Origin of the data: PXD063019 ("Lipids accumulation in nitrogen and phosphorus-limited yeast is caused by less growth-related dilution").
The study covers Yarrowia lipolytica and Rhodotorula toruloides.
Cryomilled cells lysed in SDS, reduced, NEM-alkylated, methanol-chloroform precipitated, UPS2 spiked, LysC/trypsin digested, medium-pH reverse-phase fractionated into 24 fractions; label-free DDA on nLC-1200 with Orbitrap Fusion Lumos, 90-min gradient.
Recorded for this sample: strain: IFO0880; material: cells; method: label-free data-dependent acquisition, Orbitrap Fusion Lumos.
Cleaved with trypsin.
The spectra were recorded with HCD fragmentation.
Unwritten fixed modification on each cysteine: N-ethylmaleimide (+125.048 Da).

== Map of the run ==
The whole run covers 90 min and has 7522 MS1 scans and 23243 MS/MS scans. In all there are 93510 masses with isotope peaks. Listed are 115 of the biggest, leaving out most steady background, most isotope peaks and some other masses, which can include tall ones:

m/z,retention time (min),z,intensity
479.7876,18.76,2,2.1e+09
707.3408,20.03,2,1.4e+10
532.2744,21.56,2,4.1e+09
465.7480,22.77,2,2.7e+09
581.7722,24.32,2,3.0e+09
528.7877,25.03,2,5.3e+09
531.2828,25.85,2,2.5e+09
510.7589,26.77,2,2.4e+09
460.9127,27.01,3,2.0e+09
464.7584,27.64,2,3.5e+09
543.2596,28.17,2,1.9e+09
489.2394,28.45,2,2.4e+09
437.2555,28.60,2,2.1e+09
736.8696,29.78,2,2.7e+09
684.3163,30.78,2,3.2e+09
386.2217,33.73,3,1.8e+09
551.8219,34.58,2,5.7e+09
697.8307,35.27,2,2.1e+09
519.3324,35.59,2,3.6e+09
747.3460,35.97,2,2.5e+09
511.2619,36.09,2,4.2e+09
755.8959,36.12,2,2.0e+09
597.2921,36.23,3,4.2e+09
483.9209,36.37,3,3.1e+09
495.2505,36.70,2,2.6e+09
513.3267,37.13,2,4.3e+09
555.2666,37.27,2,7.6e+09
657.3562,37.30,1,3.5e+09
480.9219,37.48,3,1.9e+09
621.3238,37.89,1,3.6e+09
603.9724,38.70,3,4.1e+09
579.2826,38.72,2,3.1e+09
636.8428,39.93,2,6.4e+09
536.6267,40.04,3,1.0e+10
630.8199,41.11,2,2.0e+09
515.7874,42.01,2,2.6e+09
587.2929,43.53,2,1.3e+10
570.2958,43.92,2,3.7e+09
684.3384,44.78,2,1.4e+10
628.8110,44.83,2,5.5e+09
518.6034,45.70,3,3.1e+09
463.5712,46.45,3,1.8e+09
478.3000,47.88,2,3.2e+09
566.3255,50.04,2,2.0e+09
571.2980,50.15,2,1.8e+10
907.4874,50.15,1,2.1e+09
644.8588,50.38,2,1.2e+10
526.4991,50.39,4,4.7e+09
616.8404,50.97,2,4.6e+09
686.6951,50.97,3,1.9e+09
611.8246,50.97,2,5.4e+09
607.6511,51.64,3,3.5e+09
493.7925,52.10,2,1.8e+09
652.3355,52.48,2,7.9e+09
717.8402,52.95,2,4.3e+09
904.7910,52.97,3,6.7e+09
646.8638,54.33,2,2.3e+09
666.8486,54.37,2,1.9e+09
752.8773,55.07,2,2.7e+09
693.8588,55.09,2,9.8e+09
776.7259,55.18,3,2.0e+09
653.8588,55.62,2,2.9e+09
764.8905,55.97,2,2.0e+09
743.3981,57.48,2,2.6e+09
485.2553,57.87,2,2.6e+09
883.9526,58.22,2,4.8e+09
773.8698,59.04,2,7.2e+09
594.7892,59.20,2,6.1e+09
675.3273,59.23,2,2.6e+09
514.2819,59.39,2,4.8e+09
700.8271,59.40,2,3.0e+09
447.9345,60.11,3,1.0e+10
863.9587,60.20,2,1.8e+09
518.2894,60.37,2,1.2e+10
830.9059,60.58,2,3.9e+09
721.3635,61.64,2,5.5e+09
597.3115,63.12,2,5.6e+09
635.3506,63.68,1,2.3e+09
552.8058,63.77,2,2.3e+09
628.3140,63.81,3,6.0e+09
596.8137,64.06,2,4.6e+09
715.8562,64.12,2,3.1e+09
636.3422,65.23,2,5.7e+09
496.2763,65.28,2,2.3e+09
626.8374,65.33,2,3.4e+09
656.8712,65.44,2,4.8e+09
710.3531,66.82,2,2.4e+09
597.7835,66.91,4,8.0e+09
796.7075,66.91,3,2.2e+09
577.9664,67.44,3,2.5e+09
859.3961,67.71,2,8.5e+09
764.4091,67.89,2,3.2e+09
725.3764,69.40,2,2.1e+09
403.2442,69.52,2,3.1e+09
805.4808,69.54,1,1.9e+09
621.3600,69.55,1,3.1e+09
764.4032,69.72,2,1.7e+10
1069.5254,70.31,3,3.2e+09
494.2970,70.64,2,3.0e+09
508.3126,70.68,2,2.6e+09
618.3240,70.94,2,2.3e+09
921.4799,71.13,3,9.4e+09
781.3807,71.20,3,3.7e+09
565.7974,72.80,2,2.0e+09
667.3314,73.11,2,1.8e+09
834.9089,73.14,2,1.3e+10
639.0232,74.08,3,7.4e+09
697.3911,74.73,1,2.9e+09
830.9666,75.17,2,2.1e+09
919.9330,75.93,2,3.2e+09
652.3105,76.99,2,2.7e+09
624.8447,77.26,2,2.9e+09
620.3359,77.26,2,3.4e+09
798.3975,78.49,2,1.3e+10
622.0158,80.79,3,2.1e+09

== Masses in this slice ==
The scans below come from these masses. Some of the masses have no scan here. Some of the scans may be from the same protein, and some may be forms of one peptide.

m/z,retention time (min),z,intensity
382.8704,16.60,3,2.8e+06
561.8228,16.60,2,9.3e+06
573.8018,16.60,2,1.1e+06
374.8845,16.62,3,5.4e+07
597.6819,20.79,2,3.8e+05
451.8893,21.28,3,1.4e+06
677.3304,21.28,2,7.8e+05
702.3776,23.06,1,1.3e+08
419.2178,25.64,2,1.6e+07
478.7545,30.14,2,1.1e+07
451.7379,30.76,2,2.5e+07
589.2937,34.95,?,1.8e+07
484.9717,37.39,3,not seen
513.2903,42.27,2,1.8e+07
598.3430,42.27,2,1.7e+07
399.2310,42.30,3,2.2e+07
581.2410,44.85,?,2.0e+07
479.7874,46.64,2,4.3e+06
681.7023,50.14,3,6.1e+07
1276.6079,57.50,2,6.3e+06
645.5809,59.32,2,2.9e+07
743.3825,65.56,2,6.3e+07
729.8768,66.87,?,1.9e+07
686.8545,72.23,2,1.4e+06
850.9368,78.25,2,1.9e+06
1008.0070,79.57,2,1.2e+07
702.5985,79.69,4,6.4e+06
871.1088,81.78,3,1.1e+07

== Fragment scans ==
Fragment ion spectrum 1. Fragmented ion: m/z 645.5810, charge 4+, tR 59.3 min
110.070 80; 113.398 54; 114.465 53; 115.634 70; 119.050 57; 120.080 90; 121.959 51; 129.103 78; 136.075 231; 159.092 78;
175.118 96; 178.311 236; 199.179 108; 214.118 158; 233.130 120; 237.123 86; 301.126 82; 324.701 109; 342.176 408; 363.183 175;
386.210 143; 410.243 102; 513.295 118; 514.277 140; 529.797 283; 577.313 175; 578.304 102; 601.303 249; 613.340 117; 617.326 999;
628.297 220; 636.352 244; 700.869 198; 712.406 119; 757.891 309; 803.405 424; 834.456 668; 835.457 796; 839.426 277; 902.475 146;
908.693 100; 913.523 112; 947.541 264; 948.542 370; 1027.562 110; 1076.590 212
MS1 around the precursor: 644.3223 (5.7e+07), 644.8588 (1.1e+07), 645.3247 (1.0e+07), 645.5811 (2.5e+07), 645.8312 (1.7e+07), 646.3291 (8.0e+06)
What it could be: not identified

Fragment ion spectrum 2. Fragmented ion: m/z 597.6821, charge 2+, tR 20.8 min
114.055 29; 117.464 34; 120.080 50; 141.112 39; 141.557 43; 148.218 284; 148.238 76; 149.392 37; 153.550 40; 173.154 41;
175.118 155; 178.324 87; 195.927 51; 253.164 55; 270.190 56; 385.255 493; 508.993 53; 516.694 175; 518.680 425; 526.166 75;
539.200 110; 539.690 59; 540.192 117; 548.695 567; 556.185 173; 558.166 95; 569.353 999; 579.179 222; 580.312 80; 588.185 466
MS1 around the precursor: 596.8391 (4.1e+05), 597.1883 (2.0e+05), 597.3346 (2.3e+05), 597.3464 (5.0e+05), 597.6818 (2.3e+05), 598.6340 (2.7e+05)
What it could be: no reliable match

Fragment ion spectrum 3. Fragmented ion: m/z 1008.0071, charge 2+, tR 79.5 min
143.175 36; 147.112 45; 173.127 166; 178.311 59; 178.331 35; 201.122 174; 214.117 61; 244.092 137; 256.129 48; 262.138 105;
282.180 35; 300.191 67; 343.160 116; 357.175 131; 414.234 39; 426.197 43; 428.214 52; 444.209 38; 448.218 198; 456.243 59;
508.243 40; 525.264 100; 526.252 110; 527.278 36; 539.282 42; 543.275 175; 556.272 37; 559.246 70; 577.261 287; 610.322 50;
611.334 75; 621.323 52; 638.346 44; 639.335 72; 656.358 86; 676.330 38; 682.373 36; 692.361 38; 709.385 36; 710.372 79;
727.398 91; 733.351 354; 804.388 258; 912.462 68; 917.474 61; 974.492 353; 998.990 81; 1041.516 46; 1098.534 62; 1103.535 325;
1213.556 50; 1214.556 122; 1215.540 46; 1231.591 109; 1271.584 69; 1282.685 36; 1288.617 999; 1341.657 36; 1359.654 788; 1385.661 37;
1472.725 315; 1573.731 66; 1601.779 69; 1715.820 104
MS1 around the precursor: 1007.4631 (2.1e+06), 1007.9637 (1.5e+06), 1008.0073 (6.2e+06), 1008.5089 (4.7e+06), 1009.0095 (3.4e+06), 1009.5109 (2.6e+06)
What it could be:
1. SLVNELAGQEGLAGVEWDK | 99%
From: BY PROTMAP: gi|342320658|gb|EGU12597.1| Ribosomal processing [Rhodotorula glutinis ATCC 204091] (FGENESH: predicted gene_1.172, A0A0K3CB04)
Ions assigned:
mz,ion
147.112,y1
173.127,a2
201.122,b2
214.117,int. VN
244.092,int. NE
262.138,y2
282.180,b3-H2O
300.191,b3
343.160,int. VNE
357.175,int. NEL
414.234,b4
428.214,int. NELA
448.218,y3
456.243,int. LVNE
525.264,b5-H2O
526.252,b5-NH3
543.275,b5
559.246,y4-H2O
577.261,y4
638.346,b6-H2O
639.335,b6-NH3
656.358,b6
676.330,y5
709.385,b7-H2O
710.372,b7-NH3
727.398,b7
733.351,y6
804.388,y7
917.474,y8
974.492,y9
998.990,precursor-H2O^2
1041.516,b10
1098.534,b11
1103.535,y10
1214.556,y11-NH3
1231.591,y11
1271.584,y12-NH3
1288.617,y12
1341.657,y13-H2O
1359.654,y13
1472.725,y14
1601.779,y15
1715.820,y16

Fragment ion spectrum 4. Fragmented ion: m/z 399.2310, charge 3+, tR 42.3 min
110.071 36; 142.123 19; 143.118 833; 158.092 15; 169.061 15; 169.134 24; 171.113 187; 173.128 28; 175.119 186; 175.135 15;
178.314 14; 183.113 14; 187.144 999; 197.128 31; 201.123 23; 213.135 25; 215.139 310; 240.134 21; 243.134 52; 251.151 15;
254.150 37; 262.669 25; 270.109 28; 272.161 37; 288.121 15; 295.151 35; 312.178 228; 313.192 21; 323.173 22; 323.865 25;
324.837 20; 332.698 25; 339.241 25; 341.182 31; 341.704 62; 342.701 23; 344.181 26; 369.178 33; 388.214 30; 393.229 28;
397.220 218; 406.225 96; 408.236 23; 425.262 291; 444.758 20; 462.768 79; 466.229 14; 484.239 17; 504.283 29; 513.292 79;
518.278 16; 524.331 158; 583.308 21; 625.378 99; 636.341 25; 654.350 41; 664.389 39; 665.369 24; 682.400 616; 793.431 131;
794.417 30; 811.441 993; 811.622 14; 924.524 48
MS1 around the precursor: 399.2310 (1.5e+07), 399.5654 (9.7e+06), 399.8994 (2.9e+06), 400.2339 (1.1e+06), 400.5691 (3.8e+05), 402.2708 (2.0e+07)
What it could be:
1. AVTLEGTVIHR | 99%
From: Structural maintenance of chromosomes protein (FGENESH: predicted gene_18.26, A0A0K3CPF8)
Ions assigned:
mz,ion
110.071,imm. H
143.118,a2
158.092,y1-NH3
171.113,b2
173.128,int. VT-CO
175.119,y1
183.113,int. VT-H2O
187.144,int. TL-CO
197.128,int. TL-H2O
201.123,int. VT
213.135,y3^2
215.139,int. TL
243.134,int. LE
251.151,int. IH
254.150,b3-H2O
262.669,y4^2
270.109,int. EGT-H2O
272.161,b3
288.121,int. EGT
295.151,y2-NH3
312.178,y2
313.192,y5^2
332.698,y6-H2O^2
341.704,y6^2
344.181,int. TLE
393.229,precursor-H2O^3
397.220,y7-H2O^2
406.225,y7^2
408.236,y3-NH3
425.262,y3
462.768,y8^2
504.283,y9-H2O^2
513.292,y9^2
524.331,y4
625.378,y5
654.350,b7-H2O
664.389,y6-H2O
665.369,y6-NH3
682.400,y6
793.431,y7-H2O
794.417,y7-NH3
811.441,y7
924.524,y8

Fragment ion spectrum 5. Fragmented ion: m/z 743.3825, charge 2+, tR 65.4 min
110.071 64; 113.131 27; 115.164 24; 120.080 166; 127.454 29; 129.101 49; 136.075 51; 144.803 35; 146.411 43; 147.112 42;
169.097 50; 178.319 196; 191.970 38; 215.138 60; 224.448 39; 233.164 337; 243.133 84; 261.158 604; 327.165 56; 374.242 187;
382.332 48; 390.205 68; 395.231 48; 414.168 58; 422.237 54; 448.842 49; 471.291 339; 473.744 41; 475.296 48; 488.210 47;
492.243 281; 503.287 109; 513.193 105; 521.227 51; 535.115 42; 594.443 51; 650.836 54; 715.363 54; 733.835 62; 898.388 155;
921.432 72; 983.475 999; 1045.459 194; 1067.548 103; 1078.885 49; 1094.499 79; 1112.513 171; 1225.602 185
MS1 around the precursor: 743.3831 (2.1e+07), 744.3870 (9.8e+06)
What it could be:
1. LFLEPNADDPLNK | 99%
From: NEDD8-conjugating enzyme UBC12 (FGENESH: predicted gene_8.4, A0A0K3CHC2)
Ions assigned:
mz,ion
120.080,imm. F
129.101,y1-H2O
147.112,y1
215.138,int. LE-CO
233.164,a2
243.133,int. LE
261.158,b2
374.242,b3
471.291,y4
492.243,y9^2
503.287,b4
513.193,int. PNADD
983.475,y9
1094.499,b10-H2O
1112.513,b10
1225.602,b11

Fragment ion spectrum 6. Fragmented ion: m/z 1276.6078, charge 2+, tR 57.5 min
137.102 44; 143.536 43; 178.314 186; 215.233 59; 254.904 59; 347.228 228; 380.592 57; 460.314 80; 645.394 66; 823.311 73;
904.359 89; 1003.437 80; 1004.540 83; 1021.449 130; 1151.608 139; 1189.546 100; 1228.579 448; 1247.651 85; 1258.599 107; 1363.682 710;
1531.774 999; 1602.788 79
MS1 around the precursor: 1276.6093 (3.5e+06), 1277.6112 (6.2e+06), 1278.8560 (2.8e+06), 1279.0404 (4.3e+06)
What it could be:
1. VVSSNSSSDSAPAPDFGGSSANAISLK | 90%
From: BY PROTMAP: gi|342320658|gb|EGU12597.1| Ribosomal processing [Rhodotorula glutinis ATCC 204091] (FGENESH: predicted gene_1.172, A0A0K3CB04)
Ions assigned:
mz,ion
347.228,y3
460.314,y4
645.394,y6
1003.437,b11-H2O
1004.540,y11
1021.449,b11
1151.608,y12
1189.546,b13
1363.682,y14
1531.774,y16
1602.788,y17

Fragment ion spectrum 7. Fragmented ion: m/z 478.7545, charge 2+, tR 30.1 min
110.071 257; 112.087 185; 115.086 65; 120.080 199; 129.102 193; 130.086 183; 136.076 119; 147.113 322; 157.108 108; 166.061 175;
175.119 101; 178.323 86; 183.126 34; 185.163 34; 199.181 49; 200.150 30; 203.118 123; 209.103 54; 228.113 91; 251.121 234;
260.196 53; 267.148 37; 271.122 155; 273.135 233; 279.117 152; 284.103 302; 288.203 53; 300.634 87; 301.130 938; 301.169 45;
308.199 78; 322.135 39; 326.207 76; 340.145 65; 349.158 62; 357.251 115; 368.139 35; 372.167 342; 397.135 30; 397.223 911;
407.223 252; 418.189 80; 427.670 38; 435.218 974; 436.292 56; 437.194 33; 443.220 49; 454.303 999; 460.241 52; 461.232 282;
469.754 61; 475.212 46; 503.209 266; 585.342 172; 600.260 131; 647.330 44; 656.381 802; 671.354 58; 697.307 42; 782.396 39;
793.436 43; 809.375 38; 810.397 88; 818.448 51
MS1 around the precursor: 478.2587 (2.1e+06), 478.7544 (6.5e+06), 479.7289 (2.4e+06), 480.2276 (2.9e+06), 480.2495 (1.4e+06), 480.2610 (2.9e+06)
What it could be:
1. YHAMPPLK | 99%
From: Structural maintenance of chromosomes protein (FGENESH: predicted gene_18.26, A0A0K3CPF8)
Ions assigned:
mz,ion
110.071,imm. H
129.102,y1-H2O
130.086,y1-NH3
136.076,imm. Y
147.113,y1
209.103,int. HA
260.196,y2
273.135,a2
300.634,b5^2
301.130,b2
308.199,int. PPL
340.145,int. HAM
349.158,b6^2
357.251,y3
372.167,b3
397.223,y7^2
436.292,y4-H2O
437.194,int. HAMP
454.303,y4
469.754,precursor-H2O^2
475.212,a4
503.209,b4
585.342,y5
600.260,b5
656.381,y6
697.307,b6
793.436,y7
810.397,b7

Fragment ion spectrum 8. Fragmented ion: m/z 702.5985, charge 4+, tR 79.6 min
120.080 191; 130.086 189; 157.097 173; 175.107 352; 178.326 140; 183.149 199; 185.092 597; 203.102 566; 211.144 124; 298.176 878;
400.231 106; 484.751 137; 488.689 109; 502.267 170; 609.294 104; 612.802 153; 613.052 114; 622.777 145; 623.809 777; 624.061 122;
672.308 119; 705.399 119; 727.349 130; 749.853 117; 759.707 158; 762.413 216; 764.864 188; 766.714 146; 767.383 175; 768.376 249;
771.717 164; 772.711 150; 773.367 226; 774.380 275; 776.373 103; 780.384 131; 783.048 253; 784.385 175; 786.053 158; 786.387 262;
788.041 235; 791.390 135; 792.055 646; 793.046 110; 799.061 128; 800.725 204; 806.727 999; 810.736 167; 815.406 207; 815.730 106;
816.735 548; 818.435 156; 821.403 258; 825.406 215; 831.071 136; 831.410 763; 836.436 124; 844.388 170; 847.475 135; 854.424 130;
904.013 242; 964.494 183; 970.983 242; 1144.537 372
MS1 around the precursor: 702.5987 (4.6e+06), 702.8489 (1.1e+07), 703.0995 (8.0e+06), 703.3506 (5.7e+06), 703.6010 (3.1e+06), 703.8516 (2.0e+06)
What it could be: unidentified

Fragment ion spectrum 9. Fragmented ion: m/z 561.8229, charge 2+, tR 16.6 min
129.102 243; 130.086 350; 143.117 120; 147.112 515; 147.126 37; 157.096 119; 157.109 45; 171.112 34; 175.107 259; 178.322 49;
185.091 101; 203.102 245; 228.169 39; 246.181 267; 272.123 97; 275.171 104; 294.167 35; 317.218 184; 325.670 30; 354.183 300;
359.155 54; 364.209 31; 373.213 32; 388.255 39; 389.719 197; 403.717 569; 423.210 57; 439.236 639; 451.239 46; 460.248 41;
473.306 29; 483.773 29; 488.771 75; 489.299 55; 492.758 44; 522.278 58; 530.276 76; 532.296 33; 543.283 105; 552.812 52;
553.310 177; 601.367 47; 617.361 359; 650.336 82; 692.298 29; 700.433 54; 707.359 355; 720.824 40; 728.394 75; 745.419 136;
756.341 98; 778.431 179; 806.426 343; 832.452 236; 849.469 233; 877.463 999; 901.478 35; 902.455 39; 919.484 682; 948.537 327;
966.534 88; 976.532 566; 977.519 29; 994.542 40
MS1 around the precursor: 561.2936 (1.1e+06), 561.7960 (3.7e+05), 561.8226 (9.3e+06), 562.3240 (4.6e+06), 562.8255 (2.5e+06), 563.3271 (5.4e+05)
What it could be:
1. RHEVGAGVAVK | 99%
From: Eukaryotic translation initiation factor 5B (FGENESH: predicted gene_5.522, A0A0K3CIQ8)
Ions assigned:
mz,ion
129.102,y1-H2O
130.086,y1-NH3
143.117,int. VA-CO
147.112,y1
157.096,int. VG
171.112,int. VA
228.169,y2-H2O
246.181,y2
294.167,b2
317.218,y3
325.670,b6^2
354.183,b7^2
403.717,b8^2
423.210,b3
439.236,b9^2
473.306,y5
483.773,y10^2
488.771,b10^2
522.278,b4
552.812,precursor-H2O^2
553.310,precursor-NH3^2
601.367,y7
650.336,b6
700.433,y8
707.359,b7
778.431,a8
806.426,b8
849.469,a9
877.463,b9
948.537,a10
966.534,y10
976.532,b10

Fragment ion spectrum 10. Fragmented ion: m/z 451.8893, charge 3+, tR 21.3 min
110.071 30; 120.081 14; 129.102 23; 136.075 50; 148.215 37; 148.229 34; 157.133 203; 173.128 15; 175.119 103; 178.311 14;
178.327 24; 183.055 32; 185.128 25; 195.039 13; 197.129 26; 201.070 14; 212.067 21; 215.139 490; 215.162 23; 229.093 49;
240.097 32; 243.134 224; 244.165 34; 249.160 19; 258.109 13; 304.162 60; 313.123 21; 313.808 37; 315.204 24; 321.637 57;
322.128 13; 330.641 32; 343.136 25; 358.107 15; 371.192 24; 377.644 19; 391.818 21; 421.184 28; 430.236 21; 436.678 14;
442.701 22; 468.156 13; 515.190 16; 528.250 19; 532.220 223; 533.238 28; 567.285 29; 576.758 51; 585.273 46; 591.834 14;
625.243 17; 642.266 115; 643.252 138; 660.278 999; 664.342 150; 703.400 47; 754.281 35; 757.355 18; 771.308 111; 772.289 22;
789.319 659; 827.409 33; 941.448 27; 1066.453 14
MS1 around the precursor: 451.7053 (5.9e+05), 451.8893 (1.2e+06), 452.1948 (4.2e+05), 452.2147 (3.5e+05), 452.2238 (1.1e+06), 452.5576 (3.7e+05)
What it could be:
1. AINNNYPHDAPK | 99%
From: NEDD8-conjugating enzyme UBC12 (FGENESH: predicted gene_8.4, A0A0K3CHC2)
Ions assigned:
mz,ion
110.071,imm. H
129.102,y1-H2O
136.075,imm. Y
157.133,a2
185.128,b2
244.165,y2
315.204,y3
430.236,y4
528.250,y9^2
567.285,y5
576.758,y10-NH3^2
585.273,y10^2
664.342,y6
827.409,y7
941.448,y8

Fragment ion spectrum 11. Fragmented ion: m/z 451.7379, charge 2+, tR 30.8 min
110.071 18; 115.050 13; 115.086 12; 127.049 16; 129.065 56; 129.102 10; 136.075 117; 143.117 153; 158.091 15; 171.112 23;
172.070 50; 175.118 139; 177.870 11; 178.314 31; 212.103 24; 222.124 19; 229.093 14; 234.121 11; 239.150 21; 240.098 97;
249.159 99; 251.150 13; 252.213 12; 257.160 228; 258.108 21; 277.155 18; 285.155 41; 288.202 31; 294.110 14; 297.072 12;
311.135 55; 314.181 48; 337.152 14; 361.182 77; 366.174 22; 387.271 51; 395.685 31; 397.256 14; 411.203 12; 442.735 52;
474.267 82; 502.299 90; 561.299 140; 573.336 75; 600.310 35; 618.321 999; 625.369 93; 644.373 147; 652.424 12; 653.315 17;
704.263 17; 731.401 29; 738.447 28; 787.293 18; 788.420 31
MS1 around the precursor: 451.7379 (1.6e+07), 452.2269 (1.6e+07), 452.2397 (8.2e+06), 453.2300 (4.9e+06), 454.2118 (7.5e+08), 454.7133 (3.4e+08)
What it could be:
1. GGGIGSLGER | 99%
From: Proteophosphoglycan ppg4 (FGENESH: predicted gene_3.516, A0A0K3C8X5)
Ions assigned:
mz,ion
115.050,b2
143.117,int. GI-CO
158.091,y1-NH3
171.112,int. GI
172.070,b3
175.118,y1
257.160,a4
285.155,b4
361.182,y3
411.203,b6-H2O
442.735,precursor-H2O^2
474.267,y4
561.299,y5
600.310,y6-H2O
618.321,y6
731.401,y7
788.420,y8

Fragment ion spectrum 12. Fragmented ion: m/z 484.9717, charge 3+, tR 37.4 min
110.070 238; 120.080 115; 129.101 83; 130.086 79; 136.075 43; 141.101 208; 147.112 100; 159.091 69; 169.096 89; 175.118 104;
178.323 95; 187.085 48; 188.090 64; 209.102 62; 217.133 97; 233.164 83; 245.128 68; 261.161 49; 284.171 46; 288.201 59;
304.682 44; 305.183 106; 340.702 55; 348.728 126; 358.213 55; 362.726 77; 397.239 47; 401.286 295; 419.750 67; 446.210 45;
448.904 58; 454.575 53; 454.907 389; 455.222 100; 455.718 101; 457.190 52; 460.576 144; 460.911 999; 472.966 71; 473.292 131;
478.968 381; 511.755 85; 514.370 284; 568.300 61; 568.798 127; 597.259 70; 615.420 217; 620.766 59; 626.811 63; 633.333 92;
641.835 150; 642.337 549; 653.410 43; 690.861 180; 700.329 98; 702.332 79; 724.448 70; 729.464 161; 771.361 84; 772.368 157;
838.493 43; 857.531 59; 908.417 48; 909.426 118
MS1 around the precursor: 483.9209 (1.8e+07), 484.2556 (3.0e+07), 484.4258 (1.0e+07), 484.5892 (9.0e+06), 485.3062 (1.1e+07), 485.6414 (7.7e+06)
What it could be:
1. LRKPTGANTLLLR | 99%
From: 60S ribosomal protein l18 (Rt10032_c12g4689, A0A511KJW4)
Ions assigned:
mz,ion
175.118,y1
288.201,y2
362.726,b7^2
401.286,y3
419.750,b8^2
478.968,precursor-H2O^3
514.370,y4
615.420,y5
653.410,b6
724.448,b7
729.464,y6
838.493,b8
857.531,y8

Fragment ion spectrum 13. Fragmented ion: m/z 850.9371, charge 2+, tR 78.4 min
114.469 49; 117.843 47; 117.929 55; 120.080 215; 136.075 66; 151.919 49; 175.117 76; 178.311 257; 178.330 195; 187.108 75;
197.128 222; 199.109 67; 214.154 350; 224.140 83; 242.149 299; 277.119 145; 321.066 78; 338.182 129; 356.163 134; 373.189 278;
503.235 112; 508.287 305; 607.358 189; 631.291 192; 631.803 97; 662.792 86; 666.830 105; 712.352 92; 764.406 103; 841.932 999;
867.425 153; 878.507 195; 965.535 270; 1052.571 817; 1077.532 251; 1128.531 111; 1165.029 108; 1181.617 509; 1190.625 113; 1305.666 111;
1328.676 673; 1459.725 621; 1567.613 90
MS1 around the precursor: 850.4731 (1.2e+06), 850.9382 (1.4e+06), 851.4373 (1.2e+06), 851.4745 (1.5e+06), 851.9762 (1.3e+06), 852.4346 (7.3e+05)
What it could be:
1. QLMFESSSALVGIYR | 99%
From: Structural maintenance of chromosomes protein (FGENESH: predicted gene_18.26, A0A0K3CPF8)
Ions assigned:
mz,ion
120.080,imm. F
136.075,imm. Y
175.117,y1
214.154,a2
224.140,b2-H2O
242.149,b2
277.119,int. FE
338.182,y2
356.163,b3-NH3
373.189,b3
503.235,b4-NH3
508.287,y4
607.358,y5
631.291,b5-H2O
841.932,precursor-H2O^2
878.507,y8
965.535,y9
1052.571,y10
1181.617,y11
1328.676,y12
1459.725,y13

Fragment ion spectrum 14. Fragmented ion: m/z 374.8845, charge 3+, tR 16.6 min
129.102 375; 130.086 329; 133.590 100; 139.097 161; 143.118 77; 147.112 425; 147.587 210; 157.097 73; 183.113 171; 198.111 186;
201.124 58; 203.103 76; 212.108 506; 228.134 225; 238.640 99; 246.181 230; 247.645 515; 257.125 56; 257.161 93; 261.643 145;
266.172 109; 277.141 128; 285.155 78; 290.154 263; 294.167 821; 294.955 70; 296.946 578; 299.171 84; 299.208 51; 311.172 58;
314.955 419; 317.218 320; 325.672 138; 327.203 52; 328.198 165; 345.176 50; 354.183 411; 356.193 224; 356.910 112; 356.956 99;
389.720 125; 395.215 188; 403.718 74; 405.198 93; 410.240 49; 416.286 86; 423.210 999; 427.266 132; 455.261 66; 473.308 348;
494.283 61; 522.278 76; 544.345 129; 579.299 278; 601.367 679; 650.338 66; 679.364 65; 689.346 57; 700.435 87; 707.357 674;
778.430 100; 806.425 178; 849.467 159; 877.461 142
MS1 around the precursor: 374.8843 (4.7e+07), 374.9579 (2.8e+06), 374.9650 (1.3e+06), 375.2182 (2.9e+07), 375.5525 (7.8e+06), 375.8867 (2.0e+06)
The same neutral mass as scan 9, in a different charge state and at about the same time. Shared peaks include that scan's b8^2, b9, y1, y2, y3, y5, y7 and y8.
What it could be:
1. RHEVGAGVAVK | 99%
From: Eukaryotic translation initiation factor 5B (FGENESH: predicted gene_5.522, A0A0K3CIQ8)
Ions assigned:
mz,ion
129.102,y1-H2O
130.086,y1-NH3
147.112,y1
147.587,b2^2
157.097,int. VG
203.103,b3-H2O^2
212.108,b3^2
228.134,int. VGA
246.181,y2
261.643,b4^2
266.172,a2
277.141,b2-NH3
285.155,int. VGAG
290.154,b5^2
294.167,b2
299.171,int. AGVA
299.208,y3-H2O
317.218,y3
325.672,b6^2
327.203,int. GVAV
345.176,b7-H2O^2
354.183,b7^2
395.215,a3
403.718,b8^2
405.198,b3-H2O
416.286,y4
423.210,b3
473.308,y5
494.283,a4
522.278,b4
544.345,y6
579.299,b5
601.367,y7
650.338,b6
679.364,a7
689.346,b7-H2O
700.435,y8
707.357,b7
778.430,a8
806.425,b8
849.467,a9
877.461,b9

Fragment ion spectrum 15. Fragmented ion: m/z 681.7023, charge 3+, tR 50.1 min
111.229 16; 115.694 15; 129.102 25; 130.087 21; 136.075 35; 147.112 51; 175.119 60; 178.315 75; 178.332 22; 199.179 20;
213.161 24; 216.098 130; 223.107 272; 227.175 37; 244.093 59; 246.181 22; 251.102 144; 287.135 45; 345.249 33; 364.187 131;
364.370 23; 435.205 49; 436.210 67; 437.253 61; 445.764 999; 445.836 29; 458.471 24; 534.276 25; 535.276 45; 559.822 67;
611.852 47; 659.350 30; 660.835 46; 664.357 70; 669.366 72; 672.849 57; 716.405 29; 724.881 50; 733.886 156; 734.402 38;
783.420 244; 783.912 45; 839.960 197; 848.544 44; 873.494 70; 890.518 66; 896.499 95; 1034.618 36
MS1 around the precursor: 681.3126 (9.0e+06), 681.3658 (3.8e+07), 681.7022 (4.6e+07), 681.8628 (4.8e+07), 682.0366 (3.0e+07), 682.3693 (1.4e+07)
What it could be:
1. SYLLVEDSTGEHRPIVVK isolated at M+1 | 99%
From: BY PROTMAP: gi|472586719|gb|EMS24238.1| regulatory subunit for Cdc7p protein kinase [Rhodosporidium toruloides NP11] gi|647398132|emb|CDR41759.1| RHTO0S06e05710g1_1 [Rhodosporidium toruloides] (FGENESH: predicted gene_3.411, A0A0K3C8N5)
Ions assigned:
mz,ion
129.102,y1-H2O
130.087,y1-NH3
136.075,imm. Y
147.112,y1
199.179,int. LL-CO
213.161,int. LV
223.107,a2
227.175,int. LL
246.181,y2
251.102,b2
345.249,y3
364.187,b3
559.822,y10-NH3^2
611.852,y11^2
669.366,y12^2
724.881,y13-H2O^2
733.886,y13^2
783.420,y14^2
839.960,y15^2
848.544,y7
896.499,y16^2
1034.618,y9

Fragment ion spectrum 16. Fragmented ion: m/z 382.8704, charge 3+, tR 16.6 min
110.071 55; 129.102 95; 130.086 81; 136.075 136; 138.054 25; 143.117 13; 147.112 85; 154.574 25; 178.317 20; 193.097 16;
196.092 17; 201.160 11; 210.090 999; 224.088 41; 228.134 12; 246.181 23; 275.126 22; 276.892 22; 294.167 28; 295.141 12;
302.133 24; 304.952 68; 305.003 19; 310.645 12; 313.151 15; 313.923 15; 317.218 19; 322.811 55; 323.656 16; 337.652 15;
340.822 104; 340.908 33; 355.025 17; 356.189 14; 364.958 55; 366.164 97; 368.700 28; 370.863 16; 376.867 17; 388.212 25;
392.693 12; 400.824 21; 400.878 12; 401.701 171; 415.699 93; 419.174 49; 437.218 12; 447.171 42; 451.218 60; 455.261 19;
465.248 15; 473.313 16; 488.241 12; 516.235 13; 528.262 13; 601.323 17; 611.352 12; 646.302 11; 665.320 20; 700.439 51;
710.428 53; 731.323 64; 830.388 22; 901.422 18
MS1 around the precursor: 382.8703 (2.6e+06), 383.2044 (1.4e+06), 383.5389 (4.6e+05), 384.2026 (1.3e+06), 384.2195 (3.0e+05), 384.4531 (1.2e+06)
Against scan 14, this peptide measures about 23.96 Da heavier. The peaks in common include scan 14's b2, y1, y2, y3, y5 and y8. Moved by the same mass, divided by the ion's charge: scan 14's b3 to 447.171, b3^2 to 224.088, b5^2 to 302.133, b6^2 to 337.652, b7 to 731.323.
What it could be:
1. RHEVGAGVAVK, carrying an aluminium ion in place of three protons (+23.958 Da) at an undetermined site | 90%
From: Eukaryotic translation initiation factor 5B (FGENESH: predicted gene_5.522, A0A0K3CIQ8)
Ions assigned:
mz,ion
110.071,imm. H
129.102,y1-H2O
130.086,y1-NH3
147.112,y1
224.088,b3^2
228.134,int. VGA
246.181,y2
294.167,b2
302.133,b5^2
317.218,y3
337.652,b6^2
366.164,b7^2
376.867,precursor-H2O^3
415.699,b8^2
419.174,a3
447.171,b3
451.218,b9^2
473.313,y5
700.439,y8
731.323,b7
830.388,b8
901.422,b9

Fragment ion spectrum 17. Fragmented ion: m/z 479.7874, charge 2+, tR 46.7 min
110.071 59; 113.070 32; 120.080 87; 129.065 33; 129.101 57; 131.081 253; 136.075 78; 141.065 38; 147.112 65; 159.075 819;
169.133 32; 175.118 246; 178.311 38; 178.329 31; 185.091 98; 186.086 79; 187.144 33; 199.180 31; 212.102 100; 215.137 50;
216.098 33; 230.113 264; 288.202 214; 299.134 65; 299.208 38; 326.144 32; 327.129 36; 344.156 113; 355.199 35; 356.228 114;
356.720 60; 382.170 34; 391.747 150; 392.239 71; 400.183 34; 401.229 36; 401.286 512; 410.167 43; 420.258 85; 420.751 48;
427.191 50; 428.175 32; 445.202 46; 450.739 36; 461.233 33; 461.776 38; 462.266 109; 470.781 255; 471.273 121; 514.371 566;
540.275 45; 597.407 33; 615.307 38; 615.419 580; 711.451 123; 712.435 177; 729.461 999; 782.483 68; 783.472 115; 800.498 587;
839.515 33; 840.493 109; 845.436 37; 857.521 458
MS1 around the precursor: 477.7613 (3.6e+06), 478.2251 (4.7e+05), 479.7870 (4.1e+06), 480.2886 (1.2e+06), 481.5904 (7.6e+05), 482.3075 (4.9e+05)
Relative to scan 12, this peptide measures about 494.33 Da lighter. Shared peaks include scan 12's y1, y2, y3, y4, y5, y6 and y8. Moved by the same mass: that scan's b6 to 159.075 (b2 here), b7 to 230.113 (b3 here), b8 to 344.156 (b4 here).
What it could be:
1. TGANTLLLR | 99%
From: 60S ribosomal protein l18 (Rt10032_c12g4689, A0A511KJW4)
Ions assigned:
mz,ion
129.065,int. GA
131.081,a2
141.065,b2-H2O
159.075,b2
175.118,y1
186.086,int. AN
187.144,int. TL-CO
212.102,b3-H2O
215.137,int. TL
216.098,int. NT
230.113,b3
288.202,y2
299.208,y5-H2O^2
326.144,b4-H2O
327.129,b4-NH3
344.156,b4
356.228,y6-H2O^2
356.720,y6-NH3^2
391.747,y7-H2O^2
392.239,y7-NH3^2
401.286,y3
420.258,y8-H2O^2
420.751,y8-NH3^2
427.191,b5-H2O
428.175,b5-NH3
445.202,b5
470.781,precursor-H2O^2
471.273,precursor-NH3^2
514.371,y4
540.275,b6-H2O
597.407,y5-H2O
615.419,y5
711.451,y6-H2O
712.435,y6-NH3
729.461,y6
782.483,y7-H2O
783.472,y7-NH3
800.498,y7
839.515,y8-H2O
840.493,y8-NH3
857.521,y8

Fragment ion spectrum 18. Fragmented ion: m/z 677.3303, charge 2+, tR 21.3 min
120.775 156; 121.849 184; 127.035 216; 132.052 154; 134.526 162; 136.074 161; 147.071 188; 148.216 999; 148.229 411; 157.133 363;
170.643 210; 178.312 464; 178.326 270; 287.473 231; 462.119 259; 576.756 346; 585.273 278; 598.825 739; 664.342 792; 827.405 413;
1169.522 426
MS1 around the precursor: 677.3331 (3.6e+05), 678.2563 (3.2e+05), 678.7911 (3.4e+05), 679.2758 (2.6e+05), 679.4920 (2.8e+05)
The same neutral mass as scan 10, at another charge and at about the same time. Shared peaks include scan 10's y6, y7 and y10^2.
What it could be:
1. AINNNYPHDAPK | 75%
From: NEDD8-conjugating enzyme UBC12 (FGENESH: predicted gene_8.4, A0A0K3CHC2), if the peptide is right
Ions assigned:
mz,ion
136.074,imm. Y
157.133,a2
576.756,y10-NH3^2
585.273,y10^2
664.342,y6
827.405,y7
1169.522,y10

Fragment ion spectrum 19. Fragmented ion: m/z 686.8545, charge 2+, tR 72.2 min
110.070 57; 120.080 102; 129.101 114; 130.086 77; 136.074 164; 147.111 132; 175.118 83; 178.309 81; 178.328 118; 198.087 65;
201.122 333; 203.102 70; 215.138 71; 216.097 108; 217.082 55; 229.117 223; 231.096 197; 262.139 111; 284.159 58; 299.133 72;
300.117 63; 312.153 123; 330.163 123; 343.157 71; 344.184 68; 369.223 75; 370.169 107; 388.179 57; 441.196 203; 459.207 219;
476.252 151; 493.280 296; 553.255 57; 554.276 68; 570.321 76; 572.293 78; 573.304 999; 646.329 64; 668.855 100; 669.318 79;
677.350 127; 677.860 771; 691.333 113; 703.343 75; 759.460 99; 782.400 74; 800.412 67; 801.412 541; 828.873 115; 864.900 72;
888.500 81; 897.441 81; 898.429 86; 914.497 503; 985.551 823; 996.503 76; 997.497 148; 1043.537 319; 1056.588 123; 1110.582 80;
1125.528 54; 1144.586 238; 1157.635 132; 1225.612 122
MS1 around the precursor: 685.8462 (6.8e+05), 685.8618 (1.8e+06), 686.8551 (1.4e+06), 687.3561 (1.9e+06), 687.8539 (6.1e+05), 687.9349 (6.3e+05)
What it could be:
1. DLTELDLPPTMK | 99%
From: NEDD8-conjugating enzyme UBC12 (FGENESH: predicted gene_8.4, A0A0K3CHC2)
Ions assigned:
mz,ion
129.101,y1-H2O
130.086,y1-NH3
147.111,y1
201.122,a2
203.102,int. TE-CO
215.138,int. LT
229.117,b2
231.096,int. TE
312.153,b3-H2O
330.163,b3
441.196,b4-H2O
459.207,b4
476.252,y4
554.276,b5-H2O
572.293,b5
573.304,y5
782.400,b7-H2O
801.412,y7
897.441,b8
914.497,y8
1043.537,y9
1144.586,y10

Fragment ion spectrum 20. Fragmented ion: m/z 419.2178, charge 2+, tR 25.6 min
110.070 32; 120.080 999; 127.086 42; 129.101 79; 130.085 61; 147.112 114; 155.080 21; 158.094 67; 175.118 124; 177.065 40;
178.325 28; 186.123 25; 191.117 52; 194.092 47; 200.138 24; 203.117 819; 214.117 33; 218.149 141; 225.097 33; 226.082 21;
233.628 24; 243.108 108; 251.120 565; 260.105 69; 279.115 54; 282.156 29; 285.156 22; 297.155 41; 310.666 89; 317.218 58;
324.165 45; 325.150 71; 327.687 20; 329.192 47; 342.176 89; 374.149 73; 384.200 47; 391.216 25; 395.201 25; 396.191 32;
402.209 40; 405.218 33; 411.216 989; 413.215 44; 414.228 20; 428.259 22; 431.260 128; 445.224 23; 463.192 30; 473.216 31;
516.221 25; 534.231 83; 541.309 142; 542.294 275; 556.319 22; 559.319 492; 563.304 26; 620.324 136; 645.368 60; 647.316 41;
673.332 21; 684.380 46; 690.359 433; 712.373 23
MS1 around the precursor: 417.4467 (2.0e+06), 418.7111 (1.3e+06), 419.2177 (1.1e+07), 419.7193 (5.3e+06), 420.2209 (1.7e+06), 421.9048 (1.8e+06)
What it could be:
1. FMQNVAK | 99%
From: NEDD8-conjugating enzyme UBC12 (FGENESH: predicted gene_8.4, A0A0K3CHC2)
Ions assigned:
mz,ion
120.080,imm. F
129.101,y1-H2O
130.085,y1-NH3
147.112,y1
186.123,int. NV-CO
200.138,y2-H2O
214.117,int. NV
218.149,y2
243.108,int. QN
251.120,a2
260.105,int. MQ
279.115,b2
285.156,int. NVA
317.218,y3
342.176,int. QNV
374.149,int. MQN
413.215,int. QNVA
431.260,y4
473.216,int. MQNV
542.294,y5-NH3
559.319,y5
673.332,y6-NH3
690.359,y6

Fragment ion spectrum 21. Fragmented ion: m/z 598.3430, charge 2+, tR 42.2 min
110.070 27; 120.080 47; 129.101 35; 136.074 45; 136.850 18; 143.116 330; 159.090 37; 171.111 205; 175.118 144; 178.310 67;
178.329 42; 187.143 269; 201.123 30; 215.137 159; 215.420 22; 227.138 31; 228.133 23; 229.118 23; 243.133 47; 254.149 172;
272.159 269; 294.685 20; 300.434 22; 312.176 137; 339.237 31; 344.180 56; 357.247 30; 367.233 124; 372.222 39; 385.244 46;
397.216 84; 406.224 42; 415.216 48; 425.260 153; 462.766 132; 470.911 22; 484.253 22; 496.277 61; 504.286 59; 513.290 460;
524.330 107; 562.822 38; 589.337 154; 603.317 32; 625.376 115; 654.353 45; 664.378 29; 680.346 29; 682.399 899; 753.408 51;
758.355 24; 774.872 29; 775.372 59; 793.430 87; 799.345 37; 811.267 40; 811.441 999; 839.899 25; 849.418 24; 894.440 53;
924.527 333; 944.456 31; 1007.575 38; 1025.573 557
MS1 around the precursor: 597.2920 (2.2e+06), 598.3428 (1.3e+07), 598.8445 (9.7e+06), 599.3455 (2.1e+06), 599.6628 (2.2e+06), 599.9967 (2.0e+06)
Same neutral mass as scan 4, in a different charge state and at about the same time. The peaks in common include scan 4's y4, y5, y6, y7, y7^2, y8, y8^2 and y9^2.
What it could be:
1. AVTLEGTVIHR | 99%
From: Structural maintenance of chromosomes protein (FGENESH: predicted gene_18.26, A0A0K3CPF8)
Ions assigned:
mz,ion
110.070,imm. H
143.116,a2
171.111,b2
175.118,y1
187.143,int. TL-CO
201.123,int. VT
215.137,int. TL
243.133,int. LE
254.149,b3-H2O
272.159,b3
312.176,y2
344.180,int. TLE
357.247,a4
367.233,b4-H2O
385.244,b4
397.216,y7-H2O^2
406.224,y7^2
425.260,y3
462.766,y8^2
496.277,b5-H2O
504.286,y9-H2O^2
513.290,y9^2
524.330,y4
562.822,y10^2
589.337,precursor-H2O^2
625.376,y5
682.399,y6
753.408,b8-H2O
793.430,y7-H2O
811.441,y7
924.527,y8
1025.573,y9

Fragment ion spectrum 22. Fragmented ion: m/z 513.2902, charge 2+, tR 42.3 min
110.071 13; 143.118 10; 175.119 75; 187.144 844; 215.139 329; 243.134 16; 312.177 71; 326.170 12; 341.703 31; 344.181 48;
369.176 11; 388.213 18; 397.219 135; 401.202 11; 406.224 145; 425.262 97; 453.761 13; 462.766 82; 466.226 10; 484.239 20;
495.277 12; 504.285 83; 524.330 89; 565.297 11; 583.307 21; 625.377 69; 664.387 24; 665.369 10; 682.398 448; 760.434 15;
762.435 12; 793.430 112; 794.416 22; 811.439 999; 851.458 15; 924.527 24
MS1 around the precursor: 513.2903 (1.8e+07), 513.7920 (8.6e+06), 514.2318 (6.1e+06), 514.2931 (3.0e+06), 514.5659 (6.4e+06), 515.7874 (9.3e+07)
Against scan 4, this peptide measures about 170.11 Da lighter. The peaks in common include scan 4's y4, y5, y6, y6^2, y7, y7^2, y8 and y8^2.
What it could be:
1. TLEGTVIHR | 99%
From: Structural maintenance of chromosomes protein (FGENESH: predicted gene_18.26, A0A0K3CPF8)
Ions assigned:
mz,ion
110.071,imm. H
175.119,y1
187.144,a2
215.139,b2
243.134,int. LE
312.177,y2
326.170,b3-H2O
341.703,y6^2
344.181,b3
397.219,y7-H2O^2
401.202,b4
406.224,y7^2
425.262,y3
453.761,y8-H2O^2
462.766,y8^2
484.239,b5-H2O
504.285,precursor-H2O^2
524.330,y4
583.307,b6-H2O
625.377,y5
664.387,y6-H2O
665.369,y6-NH3
682.398,y6
793.430,y7-H2O
794.416,y7-NH3
811.439,y7
851.458,b8
924.527,y8

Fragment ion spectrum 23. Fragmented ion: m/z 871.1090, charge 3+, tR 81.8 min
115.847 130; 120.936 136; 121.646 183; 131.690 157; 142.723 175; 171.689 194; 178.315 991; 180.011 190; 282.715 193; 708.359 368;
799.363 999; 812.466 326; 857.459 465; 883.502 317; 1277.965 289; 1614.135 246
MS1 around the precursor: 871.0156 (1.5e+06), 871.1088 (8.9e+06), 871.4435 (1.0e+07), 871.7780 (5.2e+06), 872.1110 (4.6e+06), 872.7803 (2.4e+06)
What it could be:
1. RLNETVVAFAEQGLNAVPYYDNK | 60%
From: Eukaryotic translation initiation factor 5B (FGENESH: predicted gene_5.522, A0A0K3CIQ8), if the peptide is right
Ions assigned:
mz,ion
799.363,y6
812.466,b7
857.459,b16^2
883.502,b8

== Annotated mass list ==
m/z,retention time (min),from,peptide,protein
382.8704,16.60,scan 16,"RHEVGAGVAVK plus an aluminium ion in place of three protons (+23.958 Da), site not determined",Eukaryotic translation initiation factor 5B (A0A0K3CIQ8)
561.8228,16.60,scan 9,RHEVGAGVAVK,Eukaryotic translation initiation factor 5B (A0A0K3CIQ8)
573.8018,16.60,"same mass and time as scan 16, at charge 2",RHEVGAGVAVK with an aluminium ion in place of three protons (+23.958 Da) (unlocalised),Eukaryotic translation initiation factor 5B (A0A0K3CIQ8)
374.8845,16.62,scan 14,RHEVGAGVAVK,Eukaryotic translation initiation factor 5B (A0A0K3CIQ8)
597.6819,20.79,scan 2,no label,-
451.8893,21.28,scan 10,AINNNYPHDAPK,NEDD8-conjugating enzyme UBC12 (A0A0K3CHC2)
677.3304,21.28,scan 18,AINNNYPHDAPK (uncertain),"NEDD8-conjugating enzyme UBC12 (A0A0K3CHC2), if the peptide is right"
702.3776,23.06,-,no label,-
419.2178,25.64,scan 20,FMQNVAK,NEDD8-conjugating enzyme UBC12 (A0A0K3CHC2)
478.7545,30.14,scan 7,YHAMPPLK,Structural maintenance of chromosomes protein (A0A0K3CPF8)
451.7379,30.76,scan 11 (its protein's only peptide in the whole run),GGGIGSLGER,Proteophosphoglycan ppg4 (A0A0K3C8X5) (rests on one peptide)
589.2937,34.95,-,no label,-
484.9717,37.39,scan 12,LRKPTGANTLLLR,60S ribosomal protein l18 (A0A511KJW4)
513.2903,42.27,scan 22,TLEGTVIHR,Structural maintenance of chromosomes protein (A0A0K3CPF8)
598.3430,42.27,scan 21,AVTLEGTVIHR,Structural maintenance of chromosomes protein (A0A0K3CPF8)
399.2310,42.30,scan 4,AVTLEGTVIHR,Structural maintenance of chromosomes protein (A0A0K3CPF8)
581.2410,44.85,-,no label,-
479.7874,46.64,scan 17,TGANTLLLR,60S ribosomal protein l18 (A0A511KJW4)
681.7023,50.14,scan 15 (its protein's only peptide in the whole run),SYLLVEDSTGEHRPIVVK isolated at M+1,BY PROTMAP: gi|472586719|gb|EMS24238.1| regulatory subunit for Cdc7p protein kinase [Rhodosporidium toruloides NP11] gi|647398132|emb|CDR41759.1| RHTO0S06e05710g1_1 [Rhodosporidium toruloides] (A0A0K3C8N5) (rests on one peptide)
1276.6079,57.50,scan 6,VVSSNSSSDSAPAPDFGGSSANAISLK,BY PROTMAP: gi|342320658|gb|EGU12597.1| Ribosomal processing [Rhodotorula glutinis ATCC 204091] (A0A0K3CB04)
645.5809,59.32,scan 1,no label,-
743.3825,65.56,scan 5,LFLEPNADDPLNK,NEDD8-conjugating enzyme UBC12 (A0A0K3CHC2)
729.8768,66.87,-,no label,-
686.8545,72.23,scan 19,DLTELDLPPTMK,NEDD8-conjugating enzyme UBC12 (A0A0K3CHC2)
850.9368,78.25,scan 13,QLMFESSSALVGIYR,Structural maintenance of chromosomes protein (A0A0K3CPF8)
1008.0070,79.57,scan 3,SLVNELAGQEGLAGVEWDK,BY PROTMAP: gi|342320658|gb|EGU12597.1| Ribosomal processing [Rhodotorula glutinis ATCC 204091] (A0A0K3CB04)
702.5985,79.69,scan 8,no label,-
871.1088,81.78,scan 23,RLNETVVAFAEQGLNAVPYYDNK (uncertain),"Eukaryotic translation initiation factor 5B (A0A0K3CIQ8), if the peptide is right"

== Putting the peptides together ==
- Scans 3 and 6: 2 peptides of BY PROTMAP: gi|342320658|gb|EGU12597.1| Ribosomal processing [Rhodotorula glutinis ATCC 204091] (FGENESH: predicted gene_1.172, A0A0K3CB04). These scans cover residues 133-159 and 200-218 of its 1132 residues.
- Scans 4, 7, 13, 21 and 22: 4 peptides of Structural maintenance of chromosomes protein (FGENESH: predicted gene_18.26, A0A0K3CPF8). These scans cover residues 678-688, 1152-1159 and 1231-1245 of its 1264 residues.
- Scans 5, 10, 19 and 20: 4 peptides of NEDD8-conjugating enzyme UBC12 (FGENESH: predicted gene_8.4, A0A0K3CHC2). These scans cover residues 31-42, 75-86, 129-141 and 154-160 of its 179 residues. Scan 18 may belong here too.
- Scans 12 and 17: 2 peptides of 60S ribosomal protein l18 (Rt10032_c12g4689, A0A511KJW4). These scans cover residues 152-164 of its 208 residues.